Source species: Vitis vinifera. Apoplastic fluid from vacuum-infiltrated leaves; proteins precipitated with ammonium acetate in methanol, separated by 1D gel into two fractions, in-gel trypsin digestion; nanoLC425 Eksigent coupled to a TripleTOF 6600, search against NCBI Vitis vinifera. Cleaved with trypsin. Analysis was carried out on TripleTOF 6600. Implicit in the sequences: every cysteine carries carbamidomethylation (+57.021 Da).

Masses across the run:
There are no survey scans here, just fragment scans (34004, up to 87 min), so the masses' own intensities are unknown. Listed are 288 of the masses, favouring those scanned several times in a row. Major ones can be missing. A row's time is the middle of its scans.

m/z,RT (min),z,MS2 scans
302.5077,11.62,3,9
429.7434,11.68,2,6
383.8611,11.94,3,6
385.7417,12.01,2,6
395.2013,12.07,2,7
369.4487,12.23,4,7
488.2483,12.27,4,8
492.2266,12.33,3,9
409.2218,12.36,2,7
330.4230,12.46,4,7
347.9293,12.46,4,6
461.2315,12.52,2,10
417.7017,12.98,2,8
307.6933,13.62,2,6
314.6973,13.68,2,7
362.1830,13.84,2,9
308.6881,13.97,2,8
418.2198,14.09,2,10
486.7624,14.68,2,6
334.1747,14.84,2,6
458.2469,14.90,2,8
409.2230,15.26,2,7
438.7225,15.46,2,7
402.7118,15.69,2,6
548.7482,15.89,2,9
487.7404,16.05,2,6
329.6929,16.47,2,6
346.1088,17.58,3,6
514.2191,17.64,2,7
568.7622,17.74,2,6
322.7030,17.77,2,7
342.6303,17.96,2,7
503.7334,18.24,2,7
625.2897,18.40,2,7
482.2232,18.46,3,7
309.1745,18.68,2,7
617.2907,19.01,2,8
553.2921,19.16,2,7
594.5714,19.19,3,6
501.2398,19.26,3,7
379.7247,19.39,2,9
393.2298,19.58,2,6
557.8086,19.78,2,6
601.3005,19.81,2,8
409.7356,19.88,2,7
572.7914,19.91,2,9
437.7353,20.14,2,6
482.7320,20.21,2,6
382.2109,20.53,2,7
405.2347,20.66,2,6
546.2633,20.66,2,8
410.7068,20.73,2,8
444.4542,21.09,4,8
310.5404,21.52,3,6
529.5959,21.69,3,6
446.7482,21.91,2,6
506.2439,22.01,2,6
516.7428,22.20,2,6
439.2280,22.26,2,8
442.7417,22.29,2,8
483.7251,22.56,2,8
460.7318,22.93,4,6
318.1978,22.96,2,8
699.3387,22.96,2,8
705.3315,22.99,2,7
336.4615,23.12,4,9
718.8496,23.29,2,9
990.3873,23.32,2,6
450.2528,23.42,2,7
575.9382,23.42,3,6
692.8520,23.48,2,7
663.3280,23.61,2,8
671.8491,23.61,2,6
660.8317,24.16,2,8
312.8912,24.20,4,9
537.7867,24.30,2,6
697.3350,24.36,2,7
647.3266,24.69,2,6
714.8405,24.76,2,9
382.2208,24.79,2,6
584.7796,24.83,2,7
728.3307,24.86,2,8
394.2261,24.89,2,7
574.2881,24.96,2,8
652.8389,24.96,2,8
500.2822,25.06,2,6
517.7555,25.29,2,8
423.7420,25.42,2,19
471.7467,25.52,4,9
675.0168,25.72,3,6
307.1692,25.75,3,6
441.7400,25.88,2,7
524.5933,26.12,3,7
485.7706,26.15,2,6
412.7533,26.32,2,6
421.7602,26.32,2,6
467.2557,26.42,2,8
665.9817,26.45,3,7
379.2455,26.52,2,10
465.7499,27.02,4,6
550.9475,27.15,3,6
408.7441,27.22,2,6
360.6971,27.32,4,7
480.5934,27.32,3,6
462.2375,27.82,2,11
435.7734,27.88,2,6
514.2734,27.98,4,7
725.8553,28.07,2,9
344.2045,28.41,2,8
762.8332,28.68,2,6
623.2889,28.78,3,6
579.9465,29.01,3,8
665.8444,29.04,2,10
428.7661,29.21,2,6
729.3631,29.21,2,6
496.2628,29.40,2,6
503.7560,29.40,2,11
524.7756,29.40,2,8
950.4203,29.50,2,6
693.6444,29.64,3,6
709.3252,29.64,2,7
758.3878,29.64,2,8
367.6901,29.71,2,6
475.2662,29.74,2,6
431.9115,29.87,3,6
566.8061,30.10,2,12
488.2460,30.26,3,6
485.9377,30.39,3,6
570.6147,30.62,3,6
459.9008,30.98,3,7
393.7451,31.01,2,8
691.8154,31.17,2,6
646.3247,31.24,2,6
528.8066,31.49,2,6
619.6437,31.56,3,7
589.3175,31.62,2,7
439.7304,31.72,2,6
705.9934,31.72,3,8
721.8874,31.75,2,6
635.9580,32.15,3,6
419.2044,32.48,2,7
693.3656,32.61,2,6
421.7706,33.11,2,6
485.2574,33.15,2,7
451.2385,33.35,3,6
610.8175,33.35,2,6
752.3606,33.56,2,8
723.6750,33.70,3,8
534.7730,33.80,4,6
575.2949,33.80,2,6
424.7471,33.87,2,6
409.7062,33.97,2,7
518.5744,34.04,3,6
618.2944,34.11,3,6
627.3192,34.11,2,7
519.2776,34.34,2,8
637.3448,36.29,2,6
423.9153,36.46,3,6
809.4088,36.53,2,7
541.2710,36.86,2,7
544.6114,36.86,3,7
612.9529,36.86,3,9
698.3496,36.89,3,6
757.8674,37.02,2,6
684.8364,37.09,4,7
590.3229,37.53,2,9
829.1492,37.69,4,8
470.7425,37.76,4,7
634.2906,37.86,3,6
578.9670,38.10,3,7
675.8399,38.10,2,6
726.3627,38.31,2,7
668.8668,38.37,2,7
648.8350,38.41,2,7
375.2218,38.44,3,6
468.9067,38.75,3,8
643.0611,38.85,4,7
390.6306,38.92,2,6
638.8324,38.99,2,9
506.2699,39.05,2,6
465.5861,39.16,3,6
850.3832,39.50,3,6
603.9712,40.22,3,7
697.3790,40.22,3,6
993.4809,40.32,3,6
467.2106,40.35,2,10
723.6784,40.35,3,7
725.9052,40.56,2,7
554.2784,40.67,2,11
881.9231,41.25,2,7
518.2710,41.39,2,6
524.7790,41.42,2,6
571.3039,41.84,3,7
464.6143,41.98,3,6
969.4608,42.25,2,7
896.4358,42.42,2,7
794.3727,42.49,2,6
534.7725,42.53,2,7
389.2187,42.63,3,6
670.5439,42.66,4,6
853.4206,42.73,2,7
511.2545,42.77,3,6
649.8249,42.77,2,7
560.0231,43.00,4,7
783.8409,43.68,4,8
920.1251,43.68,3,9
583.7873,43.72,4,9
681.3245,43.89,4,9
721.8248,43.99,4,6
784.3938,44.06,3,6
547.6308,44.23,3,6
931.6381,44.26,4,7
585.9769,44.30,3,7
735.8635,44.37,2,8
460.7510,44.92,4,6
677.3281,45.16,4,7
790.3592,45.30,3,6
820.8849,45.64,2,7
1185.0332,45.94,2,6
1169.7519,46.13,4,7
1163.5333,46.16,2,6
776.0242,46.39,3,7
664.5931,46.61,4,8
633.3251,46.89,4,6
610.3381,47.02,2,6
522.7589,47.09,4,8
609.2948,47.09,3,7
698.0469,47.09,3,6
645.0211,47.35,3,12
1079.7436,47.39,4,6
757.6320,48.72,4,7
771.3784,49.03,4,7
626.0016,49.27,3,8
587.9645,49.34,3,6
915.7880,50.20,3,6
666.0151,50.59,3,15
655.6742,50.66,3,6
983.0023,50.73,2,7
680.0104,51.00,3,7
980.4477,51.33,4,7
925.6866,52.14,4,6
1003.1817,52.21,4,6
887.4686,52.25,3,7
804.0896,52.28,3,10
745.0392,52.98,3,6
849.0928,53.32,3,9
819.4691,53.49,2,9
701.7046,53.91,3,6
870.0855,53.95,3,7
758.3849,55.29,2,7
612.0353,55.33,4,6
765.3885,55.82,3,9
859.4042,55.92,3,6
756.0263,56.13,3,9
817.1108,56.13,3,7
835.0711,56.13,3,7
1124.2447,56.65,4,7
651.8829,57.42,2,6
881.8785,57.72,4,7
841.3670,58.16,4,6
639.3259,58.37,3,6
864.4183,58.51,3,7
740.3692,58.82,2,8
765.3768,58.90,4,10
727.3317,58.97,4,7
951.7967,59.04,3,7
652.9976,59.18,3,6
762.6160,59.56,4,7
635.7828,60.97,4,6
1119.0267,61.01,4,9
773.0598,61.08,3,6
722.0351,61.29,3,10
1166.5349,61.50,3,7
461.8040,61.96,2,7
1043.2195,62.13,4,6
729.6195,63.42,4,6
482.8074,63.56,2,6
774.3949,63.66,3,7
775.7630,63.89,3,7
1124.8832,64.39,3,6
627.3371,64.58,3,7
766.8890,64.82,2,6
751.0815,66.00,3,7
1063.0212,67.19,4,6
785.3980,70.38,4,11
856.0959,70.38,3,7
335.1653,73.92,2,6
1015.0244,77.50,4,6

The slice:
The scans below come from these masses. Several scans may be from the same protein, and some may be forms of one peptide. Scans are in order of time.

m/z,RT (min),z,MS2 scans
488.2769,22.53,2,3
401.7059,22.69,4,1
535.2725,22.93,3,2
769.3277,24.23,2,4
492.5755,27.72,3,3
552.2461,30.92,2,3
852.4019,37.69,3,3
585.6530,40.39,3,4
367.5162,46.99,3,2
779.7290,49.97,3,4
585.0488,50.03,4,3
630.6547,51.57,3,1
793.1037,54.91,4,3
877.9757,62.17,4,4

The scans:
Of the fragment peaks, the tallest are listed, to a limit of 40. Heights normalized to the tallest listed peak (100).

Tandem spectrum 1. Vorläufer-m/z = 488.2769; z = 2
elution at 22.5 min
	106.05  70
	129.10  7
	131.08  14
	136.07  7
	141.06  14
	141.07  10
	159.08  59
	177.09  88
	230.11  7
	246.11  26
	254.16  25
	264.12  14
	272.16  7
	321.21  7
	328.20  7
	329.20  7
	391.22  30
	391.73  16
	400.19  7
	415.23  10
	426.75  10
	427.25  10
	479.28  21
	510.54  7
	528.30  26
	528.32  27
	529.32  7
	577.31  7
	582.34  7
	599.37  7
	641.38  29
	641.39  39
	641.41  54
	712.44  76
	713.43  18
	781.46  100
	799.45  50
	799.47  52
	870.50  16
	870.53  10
Marked peaks:
106.05 → y1
177.09 → y2
264.12 → y3
328.20 → b3
415.23 → b4
528.32 → b5
641.39 → b6
321.21 → b6++
712.44 → b7
799.47 → b8
870.50 → b9
159.08 → y2-H2O
246.11 → y3-H2O
781.46 → b8-H2O
391.73 → b8-NH3++
426.75 → b9-H2O++
427.25 → b9-NH3++
479.28 → parent-H2O++
230.11 → int ASA
272.16 → int LAS
529.32 → b5 iso1
Plausible peptides:
1) KAQSLLASAS 99%

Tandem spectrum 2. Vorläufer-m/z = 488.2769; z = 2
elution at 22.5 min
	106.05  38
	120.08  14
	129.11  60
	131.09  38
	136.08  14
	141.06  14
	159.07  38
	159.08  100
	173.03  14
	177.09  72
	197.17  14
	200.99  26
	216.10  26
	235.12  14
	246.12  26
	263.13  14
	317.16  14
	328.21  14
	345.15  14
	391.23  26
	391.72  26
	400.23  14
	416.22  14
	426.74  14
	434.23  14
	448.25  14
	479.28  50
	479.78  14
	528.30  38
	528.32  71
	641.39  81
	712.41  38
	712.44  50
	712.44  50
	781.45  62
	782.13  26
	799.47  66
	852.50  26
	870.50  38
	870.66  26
Same precursor as scan 1 and at about the same time. Recurring here: scan 1's b3, b5, b6, b7, b8, b9, y1 and y2.
Marked peaks:
106.05 → y1
177.09 → y2
448.25 → y5
328.21 → b3
528.32 → b5
641.39 → b6
712.44 → b7
799.47 → b8
400.23 → b8++
870.50 → b9
159.08 → y2-H2O
246.12 → y3-H2O
317.16 → y4-H2O
781.45 → b8-H2O
391.23 → b8-H2O++
391.72 → b8-NH3++
852.50 → b9-H2O
426.74 → b9-H2O++
479.28 → parent-H2O++
479.78 → parent-NH3++
216.10 → int QS
Plausible peptides:
1) KAQSLLASAS 99%

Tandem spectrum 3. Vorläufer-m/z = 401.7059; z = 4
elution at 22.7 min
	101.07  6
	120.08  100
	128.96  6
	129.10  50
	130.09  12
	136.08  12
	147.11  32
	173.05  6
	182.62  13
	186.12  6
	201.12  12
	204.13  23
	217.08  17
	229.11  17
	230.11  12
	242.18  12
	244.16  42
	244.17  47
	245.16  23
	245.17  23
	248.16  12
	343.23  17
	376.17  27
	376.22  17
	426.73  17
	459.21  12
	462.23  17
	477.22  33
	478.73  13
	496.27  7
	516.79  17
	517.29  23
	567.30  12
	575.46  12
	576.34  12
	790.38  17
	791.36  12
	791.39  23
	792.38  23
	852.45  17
Marked peaks:
147.11 → y1
204.13 → y2
376.17 → y4
477.22 → y5
852.45 → b8
426.73 → b8++
129.10 → y1-H2O
186.12 → y2-H2O
459.21 → y5-H2O
230.11 → y5-H2O++
248.16 → b2-H2O
120.08 → Imm-F
Plausible peptides:
1) KHSAVLTDFGATGDGK 90%

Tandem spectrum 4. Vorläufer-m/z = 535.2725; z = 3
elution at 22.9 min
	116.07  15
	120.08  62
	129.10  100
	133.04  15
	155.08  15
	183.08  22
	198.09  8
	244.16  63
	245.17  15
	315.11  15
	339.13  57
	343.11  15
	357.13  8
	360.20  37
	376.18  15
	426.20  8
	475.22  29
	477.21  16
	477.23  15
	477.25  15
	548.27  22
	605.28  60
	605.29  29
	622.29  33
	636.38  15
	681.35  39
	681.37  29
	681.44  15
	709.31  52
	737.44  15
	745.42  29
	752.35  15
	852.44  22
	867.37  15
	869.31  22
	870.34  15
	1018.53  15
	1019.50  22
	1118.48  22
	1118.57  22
Same neutral mass as scan 3, in a different charge state and at about the same time. Recurring here: that scan's b8, y4 and y5.
Marked peaks:
376.18 → y4
477.23 → y5
548.27 → y6
605.29 → y7
752.35 → y8
867.37 → y9
636.38 → b6
737.44 → b7
852.44 → b8
129.10 → y1-H2O
120.08 → Imm-F
Plausible peptides:
1) KHSAVLTDFGATGDGK 90%

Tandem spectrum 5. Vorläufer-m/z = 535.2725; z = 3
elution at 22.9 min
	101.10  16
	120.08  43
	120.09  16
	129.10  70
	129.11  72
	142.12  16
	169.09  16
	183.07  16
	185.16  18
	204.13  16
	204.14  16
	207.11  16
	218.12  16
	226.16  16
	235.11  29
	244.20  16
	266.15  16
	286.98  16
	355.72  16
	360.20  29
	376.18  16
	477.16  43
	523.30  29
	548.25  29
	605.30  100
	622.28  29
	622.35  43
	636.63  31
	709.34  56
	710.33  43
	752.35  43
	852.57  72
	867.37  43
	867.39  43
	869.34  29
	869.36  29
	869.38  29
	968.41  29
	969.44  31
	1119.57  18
The same precursor as scan 4 and at about the same time. Recurring here: that scan's y4, y7 and y8.
Marked peaks:
204.13 → y2
376.18 → y4
548.25 → y6
605.30 → y7
752.35 → y8
867.39 → y9
968.41 → y10
266.15 → b2
523.30 → b5
129.10 → y1-H2O
101.10 → a1
120.08 → Imm-F
Plausible peptides:
1) KHSAVLTDFGATGDGK 99%

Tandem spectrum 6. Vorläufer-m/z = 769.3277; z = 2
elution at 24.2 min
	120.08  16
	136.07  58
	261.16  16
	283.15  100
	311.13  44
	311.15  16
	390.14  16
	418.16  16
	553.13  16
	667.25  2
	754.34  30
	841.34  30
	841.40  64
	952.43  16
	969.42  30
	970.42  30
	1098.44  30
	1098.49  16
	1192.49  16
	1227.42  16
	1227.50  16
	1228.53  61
Marked peaks:
261.16 → y3
754.34 → y7
841.34 → y8
969.42 → y9
1098.49 → y10
1227.50 → y11
311.13 → b2
952.43 → y9-NH3
283.15 → a2
120.08 → Imm-F
136.07 → Imm-Y
970.42 → y9 iso1
Plausible peptides:
1) YFEEQSSNYEGGK 99%

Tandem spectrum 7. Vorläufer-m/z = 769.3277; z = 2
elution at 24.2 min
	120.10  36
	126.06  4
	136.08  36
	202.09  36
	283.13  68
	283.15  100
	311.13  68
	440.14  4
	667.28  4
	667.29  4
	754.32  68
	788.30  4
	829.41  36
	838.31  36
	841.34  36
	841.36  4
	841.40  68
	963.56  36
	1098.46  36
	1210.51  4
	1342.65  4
Marked peaks:
667.29 → y6
754.32 → y7
841.36 → y8
1098.46 → y10
311.13 → b2
Plausible peptides:
1) YFEEQSSNYEGGK 90%

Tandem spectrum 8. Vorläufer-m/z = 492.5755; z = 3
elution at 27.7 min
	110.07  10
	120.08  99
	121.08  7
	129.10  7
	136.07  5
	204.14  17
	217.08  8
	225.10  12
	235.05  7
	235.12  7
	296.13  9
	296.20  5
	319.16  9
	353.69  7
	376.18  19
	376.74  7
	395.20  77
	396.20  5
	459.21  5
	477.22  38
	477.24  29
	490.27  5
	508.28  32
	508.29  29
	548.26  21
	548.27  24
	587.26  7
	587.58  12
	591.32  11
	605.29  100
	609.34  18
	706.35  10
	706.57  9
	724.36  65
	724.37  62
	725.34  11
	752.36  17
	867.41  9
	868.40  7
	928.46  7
Against scan 3, the neutral mass is about 128.09 Da lighter. Recurring here: that scan's y2 and y4. Shifted by that mass: scan 3's b8 to 724.37 (b7 here).
Marked peaks:
204.14 → y2
319.16 → y3
376.18 → y4
477.24 → y5
548.27 → y6
605.29 → y7
752.36 → y8
867.41 → y9
225.10 → b2
296.13 → b3
395.20 → b4
508.29 → b5
609.34 → b6
724.37 → b7
928.46 → b9
129.10 → y1-H2O
459.21 → y5-H2O
587.26 → y7-H2O
490.27 → b5-H2O
591.32 → b6-H2O
706.35 → b7-H2O
353.69 → b7-H2O++
217.08 → int TD
110.07 → Imm-H
120.08 → Imm-F
121.08 → Imm-F iso1
Plausible peptides:
1) HSAVLTDFGATGDGK 99%

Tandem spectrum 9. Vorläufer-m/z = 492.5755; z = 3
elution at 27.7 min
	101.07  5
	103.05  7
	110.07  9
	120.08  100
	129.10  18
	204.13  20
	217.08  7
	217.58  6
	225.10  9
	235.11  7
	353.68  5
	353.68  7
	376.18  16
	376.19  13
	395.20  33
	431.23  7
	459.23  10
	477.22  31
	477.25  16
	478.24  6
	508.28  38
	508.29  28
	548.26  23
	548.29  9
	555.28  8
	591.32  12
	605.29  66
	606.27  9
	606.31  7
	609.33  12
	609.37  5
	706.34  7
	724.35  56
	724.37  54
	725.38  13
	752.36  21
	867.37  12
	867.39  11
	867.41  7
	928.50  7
The same precursor as scan 8 and at about the same time. The peaks in common include that scan's b4, b5, b6, b7, y2, y4, y7 and y8.
Marked peaks:
204.13 → y2
376.18 → y4
477.22 → y5
548.26 → y6
605.29 → y7
752.36 → y8
867.39 → y9
225.10 → b2
395.20 → b4
508.29 → b5
609.33 → b6
724.35 → b7
129.10 → y1-H2O
459.23 → y5-H2O
591.32 → b6-H2O
706.34 → b7-H2O
353.68 → b7-H2O++
217.08 → int TD
110.07 → Imm-H
120.08 → Imm-F
Plausible peptides:
1) HSAVLTDFGATGDGK 99%

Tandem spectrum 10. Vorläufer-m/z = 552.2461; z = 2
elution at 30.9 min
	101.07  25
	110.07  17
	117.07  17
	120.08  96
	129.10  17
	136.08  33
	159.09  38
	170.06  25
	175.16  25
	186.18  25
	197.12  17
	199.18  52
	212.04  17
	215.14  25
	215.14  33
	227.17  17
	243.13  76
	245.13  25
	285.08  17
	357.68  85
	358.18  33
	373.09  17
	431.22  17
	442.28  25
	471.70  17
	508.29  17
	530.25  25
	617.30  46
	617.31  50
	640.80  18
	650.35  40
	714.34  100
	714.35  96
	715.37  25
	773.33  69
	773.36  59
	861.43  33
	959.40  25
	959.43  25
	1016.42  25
Marked peaks:
530.25 → y4
773.36 → y6
959.43 → y7
1016.42 → y8
129.10 → y1-H2O
471.70 → y7-NH3++
117.07 → a2
101.07 → Imm-Q
136.08 → Imm-Y
159.09 → Imm-W
Plausible peptides:
1) SGWDQYGYK 99%

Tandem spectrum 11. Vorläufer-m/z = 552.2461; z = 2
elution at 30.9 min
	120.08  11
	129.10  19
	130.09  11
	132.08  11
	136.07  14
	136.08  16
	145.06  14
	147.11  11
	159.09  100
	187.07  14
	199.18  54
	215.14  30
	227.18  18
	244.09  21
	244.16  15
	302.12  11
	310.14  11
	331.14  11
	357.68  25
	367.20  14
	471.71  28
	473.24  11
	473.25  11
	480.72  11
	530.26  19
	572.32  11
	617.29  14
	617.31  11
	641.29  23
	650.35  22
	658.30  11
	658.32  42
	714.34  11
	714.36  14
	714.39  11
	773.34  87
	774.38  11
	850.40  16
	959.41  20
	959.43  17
Marked peaks:
147.11 → y1
367.20 → y3
530.26 → y4
658.32 → y5
773.34 → y6
959.43 → y7
145.06 → b2
331.14 → b3
129.10 → y1-H2O
130.09 → y1-NH3
641.29 → y5-NH3
471.71 → y7-NH3++
244.09 → int DQ
136.07 → Imm-Y
159.09 → Imm-W
Plausible peptides:
1) SGWDQYGYK 99%

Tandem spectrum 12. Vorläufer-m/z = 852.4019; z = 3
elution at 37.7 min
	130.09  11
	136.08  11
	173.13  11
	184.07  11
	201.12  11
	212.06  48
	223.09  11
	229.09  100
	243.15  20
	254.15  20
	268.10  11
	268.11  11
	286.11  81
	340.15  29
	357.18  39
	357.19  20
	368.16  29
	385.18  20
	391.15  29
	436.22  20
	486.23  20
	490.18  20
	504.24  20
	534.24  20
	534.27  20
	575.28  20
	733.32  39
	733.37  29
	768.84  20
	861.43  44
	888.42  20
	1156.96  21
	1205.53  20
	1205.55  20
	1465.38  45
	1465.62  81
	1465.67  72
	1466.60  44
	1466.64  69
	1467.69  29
Marked peaks:
534.27 → y4
733.37 → y6
861.43 → y7
1205.53 → y10
1465.62 → y12
733.32 → y12++
768.84 → y13++
229.09 → b2
286.11 → b3
385.18 → b4
130.09 → y1-NH3
212.06 → b2-NH3
268.10 → b3-H2O
368.16 → b4-NH3
888.42 → b9-H2O
357.19 → a4
173.13 → int IS-CO
201.12 → int IS
1466.60 → y12 iso1
1466.64 → y12 iso1
Plausible peptides:
1) NNGVISYASIAPYNDDQAQSHYK 90%

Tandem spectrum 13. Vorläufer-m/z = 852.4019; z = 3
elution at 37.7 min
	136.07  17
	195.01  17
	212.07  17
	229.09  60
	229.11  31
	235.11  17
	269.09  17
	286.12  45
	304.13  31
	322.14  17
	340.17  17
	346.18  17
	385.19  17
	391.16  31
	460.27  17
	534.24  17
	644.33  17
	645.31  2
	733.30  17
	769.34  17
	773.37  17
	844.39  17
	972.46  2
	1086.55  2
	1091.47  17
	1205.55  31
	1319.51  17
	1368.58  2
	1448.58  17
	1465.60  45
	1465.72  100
Same precursor as scan 12 and at about the same time. The peaks in common include that scan's b2, b3, y10, y12 and y12++.
Marked peaks:
1091.47 → y9
1205.55 → y10
1368.58 → y11
1465.60 → y12
733.30 → y12++
229.09 → b2
286.12 → b3
385.19 → b4
644.33 → y5-H2O
645.31 → y5-NH3
844.39 → y7-NH3
1448.58 → y12-NH3
212.07 → b2-NH3
269.09 → b3-NH3
235.11 → int YA
304.13 → int SYA-H2O
322.14 → int SYA
Plausible peptides:
1) NNGVISYASIAPYNDDQAQSHYK 90%

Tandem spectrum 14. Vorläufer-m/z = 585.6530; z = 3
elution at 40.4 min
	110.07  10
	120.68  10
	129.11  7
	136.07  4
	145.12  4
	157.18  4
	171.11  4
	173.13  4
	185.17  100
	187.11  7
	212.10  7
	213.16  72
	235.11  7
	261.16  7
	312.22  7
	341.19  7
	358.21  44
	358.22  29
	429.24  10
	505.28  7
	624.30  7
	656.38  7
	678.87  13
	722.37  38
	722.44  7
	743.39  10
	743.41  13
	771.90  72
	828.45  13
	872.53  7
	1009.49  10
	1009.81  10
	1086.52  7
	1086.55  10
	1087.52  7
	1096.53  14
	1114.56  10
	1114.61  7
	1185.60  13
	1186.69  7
Marked peaks:
261.16 → y2
358.21 → y3
429.24 → y4
656.38 → y7
743.41 → y8
1009.49 → y10
505.28 → y10++
1096.53 → y11
678.87 → y13++
722.37 → y14++
771.90 → y15++
828.45 → y16++
213.16 → b2
312.22 → b3
341.19 → y3-NH3
185.17 → a2
171.11 → int GL
187.11 → int VS
235.11 → int SF
110.07 → Imm-H
Plausible peptides:
1) VLVSFLSHESGGLAPNK 99%

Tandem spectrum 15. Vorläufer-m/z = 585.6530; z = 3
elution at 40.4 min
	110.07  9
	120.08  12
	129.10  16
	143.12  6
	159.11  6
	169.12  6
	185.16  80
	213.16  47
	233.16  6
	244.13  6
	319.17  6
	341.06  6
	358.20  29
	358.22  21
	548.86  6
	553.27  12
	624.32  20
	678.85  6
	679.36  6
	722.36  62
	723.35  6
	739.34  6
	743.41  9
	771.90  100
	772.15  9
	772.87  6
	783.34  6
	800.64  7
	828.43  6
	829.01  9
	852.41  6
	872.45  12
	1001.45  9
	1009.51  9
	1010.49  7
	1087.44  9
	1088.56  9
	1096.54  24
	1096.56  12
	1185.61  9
The same precursor as scan 14 and at about the same time. Shared peaks include that scan's b2, y3, y8, y11, y14++, y15++ and y16++.
Marked peaks:
358.20 → y3
743.41 → y8
872.45 → y9
1009.51 → y10
1096.54 → y11
678.85 → y13++
722.36 → y14++
771.90 → y15++
828.43 → y16++
213.16 → b2
129.10 → y1-H2O
244.13 → y2-NH3
185.16 → a2
110.07 → Imm-H
679.36 → y13++ iso1
Plausible peptides:
1) VLVSFLSHESGGLAPNK 99%

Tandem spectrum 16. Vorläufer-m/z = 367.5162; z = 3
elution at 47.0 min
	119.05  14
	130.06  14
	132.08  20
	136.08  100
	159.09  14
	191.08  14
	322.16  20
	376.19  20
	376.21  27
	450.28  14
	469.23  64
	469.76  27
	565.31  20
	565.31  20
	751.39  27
Marked peaks:
450.28 → y3
565.31 → y4
751.39 → y5
376.19 → y5++
469.23 → y6++
322.16 → a2
136.08 → Imm-Y
159.09 → Imm-W
Plausible peptides:
1) YWWDKFR 95%

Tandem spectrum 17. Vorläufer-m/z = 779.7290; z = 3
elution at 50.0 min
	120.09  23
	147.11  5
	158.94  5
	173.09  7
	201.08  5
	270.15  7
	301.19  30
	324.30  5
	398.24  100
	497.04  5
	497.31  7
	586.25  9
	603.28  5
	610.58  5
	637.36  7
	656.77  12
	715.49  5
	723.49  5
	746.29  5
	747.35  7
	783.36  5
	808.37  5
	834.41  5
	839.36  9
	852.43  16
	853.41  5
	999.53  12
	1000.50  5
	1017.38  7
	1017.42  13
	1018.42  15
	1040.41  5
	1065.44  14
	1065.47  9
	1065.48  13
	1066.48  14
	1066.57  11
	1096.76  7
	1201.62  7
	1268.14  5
Marked peaks:
147.11 → y1
301.19 → y3
398.24 → y4
497.31 → y5
723.49 → y7
852.43 → b8
834.41 → b8-H2O
Plausible peptides:
1) SAIDHLSQFADDGGAELIVPPGK 90%

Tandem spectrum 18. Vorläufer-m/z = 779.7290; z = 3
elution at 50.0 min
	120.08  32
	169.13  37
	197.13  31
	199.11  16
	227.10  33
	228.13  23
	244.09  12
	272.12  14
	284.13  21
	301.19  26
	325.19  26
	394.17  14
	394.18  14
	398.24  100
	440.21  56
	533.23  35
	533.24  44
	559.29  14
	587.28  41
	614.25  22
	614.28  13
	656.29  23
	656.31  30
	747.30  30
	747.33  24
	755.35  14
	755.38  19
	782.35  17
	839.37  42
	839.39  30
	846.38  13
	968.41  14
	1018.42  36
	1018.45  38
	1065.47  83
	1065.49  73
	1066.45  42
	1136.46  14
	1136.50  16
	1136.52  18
Marked peaks:
301.19 → y3
398.24 → y4
120.08 → Imm-F
Plausible peptides:
1) SAIDHLSQFADDGGAELIVPPGK 60%

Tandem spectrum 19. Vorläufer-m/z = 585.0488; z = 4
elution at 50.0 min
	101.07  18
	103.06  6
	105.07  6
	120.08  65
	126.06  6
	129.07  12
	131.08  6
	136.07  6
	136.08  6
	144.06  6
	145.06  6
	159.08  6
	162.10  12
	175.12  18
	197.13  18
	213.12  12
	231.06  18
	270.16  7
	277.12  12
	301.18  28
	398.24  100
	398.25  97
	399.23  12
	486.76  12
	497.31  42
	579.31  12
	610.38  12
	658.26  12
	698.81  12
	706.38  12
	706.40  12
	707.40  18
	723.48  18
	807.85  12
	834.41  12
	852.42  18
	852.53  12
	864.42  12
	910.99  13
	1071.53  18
The same neutral mass as scan 17, in a different charge state and at about the same time. Recurring here: that scan's b8, y3, y4, y5 and y7.
Marked peaks:
301.18 → y3
398.24 → y4
497.31 → y5
610.38 → y6
723.48 → y7
852.53 → y8
159.08 → b2
852.42 → b8
807.85 → b16++
864.42 → b17++
834.41 → b8-H2O
698.81 → b14-H2O++
131.08 → a2
129.07 → int GA
197.13 → int VP
231.06 → int DD
101.07 → Imm-Q
120.08 → Imm-F
Plausible peptides:
1) SAIDHLSQFADDGGAELIVPPGK 90%

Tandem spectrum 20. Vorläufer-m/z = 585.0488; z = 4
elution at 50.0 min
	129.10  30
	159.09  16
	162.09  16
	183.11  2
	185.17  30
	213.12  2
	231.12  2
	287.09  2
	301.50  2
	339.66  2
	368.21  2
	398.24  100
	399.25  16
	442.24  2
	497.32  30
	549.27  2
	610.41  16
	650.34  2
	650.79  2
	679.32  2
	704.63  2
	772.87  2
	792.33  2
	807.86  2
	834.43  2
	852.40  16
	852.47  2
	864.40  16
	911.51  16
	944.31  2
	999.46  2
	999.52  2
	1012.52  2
The same precursor as scan 19 and at about the same time. Recurring here: that scan's b8, b16++, b17++ and y4.
Marked peaks:
398.24 → y4
497.32 → y5
610.41 → y6
852.40 → b8
999.46 → b9
650.79 → b12++
679.32 → b13++
807.86 → b16++
864.40 → b17++
129.10 → y1-H2O
834.43 → b8-H2O
Plausible peptides:
1) SAIDHLSQFADDGGAELIVPPGK 90%

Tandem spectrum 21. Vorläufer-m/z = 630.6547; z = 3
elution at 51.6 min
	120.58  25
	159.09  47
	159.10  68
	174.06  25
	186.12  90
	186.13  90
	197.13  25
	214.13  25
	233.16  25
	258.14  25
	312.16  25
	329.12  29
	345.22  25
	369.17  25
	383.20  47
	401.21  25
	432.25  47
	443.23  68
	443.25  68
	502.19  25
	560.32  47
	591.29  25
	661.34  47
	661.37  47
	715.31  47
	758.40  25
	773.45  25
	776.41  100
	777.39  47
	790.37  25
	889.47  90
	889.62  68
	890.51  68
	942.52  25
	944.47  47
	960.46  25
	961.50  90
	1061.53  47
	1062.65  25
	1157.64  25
Marked peaks:
345.22 → y3
432.25 → y4
560.32 → y5
661.37 → y6
776.41 → y7
889.47 → y8
1061.53 → y10
214.13 → b2
715.31 → b6
758.40 → y7-H2O
942.52 → y9-H2O
1157.64 → y11-NH3
186.13 → a2
502.19 → int WAED
Plausible peptides:
1) NVWAEDITAIDTQSGIR picked at isotope +1 99%

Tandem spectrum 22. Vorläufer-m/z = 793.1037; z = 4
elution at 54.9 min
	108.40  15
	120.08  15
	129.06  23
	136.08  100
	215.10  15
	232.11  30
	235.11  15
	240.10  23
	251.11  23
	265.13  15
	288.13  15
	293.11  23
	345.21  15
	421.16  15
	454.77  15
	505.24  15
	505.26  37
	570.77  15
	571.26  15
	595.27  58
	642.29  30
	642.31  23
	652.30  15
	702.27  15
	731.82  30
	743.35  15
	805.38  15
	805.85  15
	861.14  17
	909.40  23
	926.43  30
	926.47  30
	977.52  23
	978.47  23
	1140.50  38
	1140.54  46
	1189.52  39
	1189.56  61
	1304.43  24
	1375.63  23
Marked peaks:
345.21 → y3
505.26 → y4
642.31 → y5
743.35 → y6
1189.56 → y10
595.27 → y10++
1375.63 → y12
731.82 → y13++
805.38 → y14++
926.43 → b8
1140.54 → b10
570.77 → b10++
652.30 → b11++
1140.50 → b20++
909.40 → b8-NH3
215.10 → int DV
235.11 → int FS
293.11 → int YE
421.16 → int YEQ
120.08 → Imm-F
136.08 → Imm-Y
571.26 → b10++ iso1
Plausible peptides:
1) QFHLDGIDVDYEQFSADPDSFTHCIGR 90%

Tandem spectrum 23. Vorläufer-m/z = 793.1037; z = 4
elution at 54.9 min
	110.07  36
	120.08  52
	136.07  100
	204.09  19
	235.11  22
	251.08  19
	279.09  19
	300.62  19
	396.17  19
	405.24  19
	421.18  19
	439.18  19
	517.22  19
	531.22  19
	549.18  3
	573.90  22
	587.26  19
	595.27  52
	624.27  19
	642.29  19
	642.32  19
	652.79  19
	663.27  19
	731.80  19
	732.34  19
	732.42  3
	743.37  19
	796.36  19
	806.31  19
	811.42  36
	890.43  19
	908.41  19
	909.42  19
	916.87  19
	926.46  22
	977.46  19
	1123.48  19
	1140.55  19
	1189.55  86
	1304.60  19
The same precursor as scan 22 and at about the same time. Shared peaks include that scan's b10, y5, y10, y10++ and y13++.
Marked peaks:
642.32 → y5
743.37 → y6
890.43 → y7
977.46 → y8
1189.55 → y10
595.27 → y10++
1304.60 → y11
652.79 → y11++
731.80 → y13++
811.42 → b7
926.46 → b8
1140.55 → b10
796.36 → y14-H2O++
396.17 → b3-NH3
624.27 → b5-NH3
908.41 → b8-H2O
909.42 → b8-NH3
1123.48 → b10-NH3
235.11 → int FS
279.09 → int DY
421.18 → int YEQ
110.07 → Imm-H
120.08 → Imm-F
136.07 → Imm-Y
Plausible peptides:
1) QFHLDGIDVDYEQFSADPDSFTHCIGR 90%

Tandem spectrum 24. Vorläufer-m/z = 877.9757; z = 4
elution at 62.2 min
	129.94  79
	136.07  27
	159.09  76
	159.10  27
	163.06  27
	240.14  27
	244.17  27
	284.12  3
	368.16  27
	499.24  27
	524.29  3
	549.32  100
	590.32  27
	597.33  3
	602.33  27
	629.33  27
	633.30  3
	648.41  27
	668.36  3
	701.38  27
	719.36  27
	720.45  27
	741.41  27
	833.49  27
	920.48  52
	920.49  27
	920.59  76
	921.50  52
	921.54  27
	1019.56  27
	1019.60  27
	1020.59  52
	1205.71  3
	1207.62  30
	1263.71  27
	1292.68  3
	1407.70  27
Marked peaks:
549.32 → y5
648.41 → y6
833.49 → y8
920.49 → y9
1019.56 → y10
1292.68 → y12
1407.70 → y13
668.36 → b21+++
701.38 → b22+++
136.07 → Imm-Y
159.09 → Imm-W
Plausible peptides:
1) VGLSLGGATVGGKPVYFKPSSVDSWVSNAVTSLTK 60%

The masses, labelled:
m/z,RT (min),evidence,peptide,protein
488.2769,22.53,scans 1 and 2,KAQSLLASAS,GH18 domain-containing protein (A5BD24)
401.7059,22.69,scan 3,KHSAVLTDFGATGDGK,Polygalacturonase (F6H6C6)
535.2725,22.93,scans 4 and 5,KHSAVLTDFGATGDGK,Polygalacturonase (F6H6C6)
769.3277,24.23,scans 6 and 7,YFEEQSSNYEGGK,GH18 domain-containing protein (A5BD24)
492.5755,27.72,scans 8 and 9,HSAVLTDFGATGDGK,Polygalacturonase (F6H6C6)
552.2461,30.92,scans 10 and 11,SGWDQYGYK,Polygalacturonase (F6H6C6)
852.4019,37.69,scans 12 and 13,NNGVISYASIAPYNDDQAQSHYK,GH18 domain-containing protein (A5BD24)
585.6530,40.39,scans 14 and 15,VLVSFLSHESGGLAPNK,GH18 domain-containing protein (A5BD24)
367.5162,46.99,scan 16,YWWDKFR,Polygalacturonase (F6H6C6)
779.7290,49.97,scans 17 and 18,SAIDHLSQFADDGGAELIVPPGK,Polygalacturonase (F6H6C6)
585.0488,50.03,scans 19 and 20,SAIDHLSQFADDGGAELIVPPGK,Polygalacturonase (F6H6C6)
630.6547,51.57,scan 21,NVWAEDITAIDTQSGIR picked at isotope +1,Polygalacturonase (F6H6C6)
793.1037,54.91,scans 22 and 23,QFHLDGIDVDYEQFSADPDSFTHCIGR,GH18 domain-containing protein (A5BD24)
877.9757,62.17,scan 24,VGLSLGGATVGGKPVYFKPSSVDSWVSNAVTSLTK (uncertain),"GH18 domain-containing protein (A5BD24), if the peptide is right"

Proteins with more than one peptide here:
- Scans 1, 2, 6, 7, 12, 13, 14, 15, 22 and 23: 5 peptides of GH18 domain-containing protein (VITISV_042828, A5BD24). These scans cover residues 146-172, 179-201, 233-262 and 298-307 of its 307 residues. Scan 24 may belong here too.
- Scans 3, 4, 5, 8, 9, 10, 11, 16, 17, 19, 20 and 21: 6 peptides of Polygalacturonase (VIT_16s0050g01110, F6H6C6). These scans cover residues 50-65, 74-96, 173-179, 267-275 and 310-326 of its 1051 residues. Scan 18 may belong here too.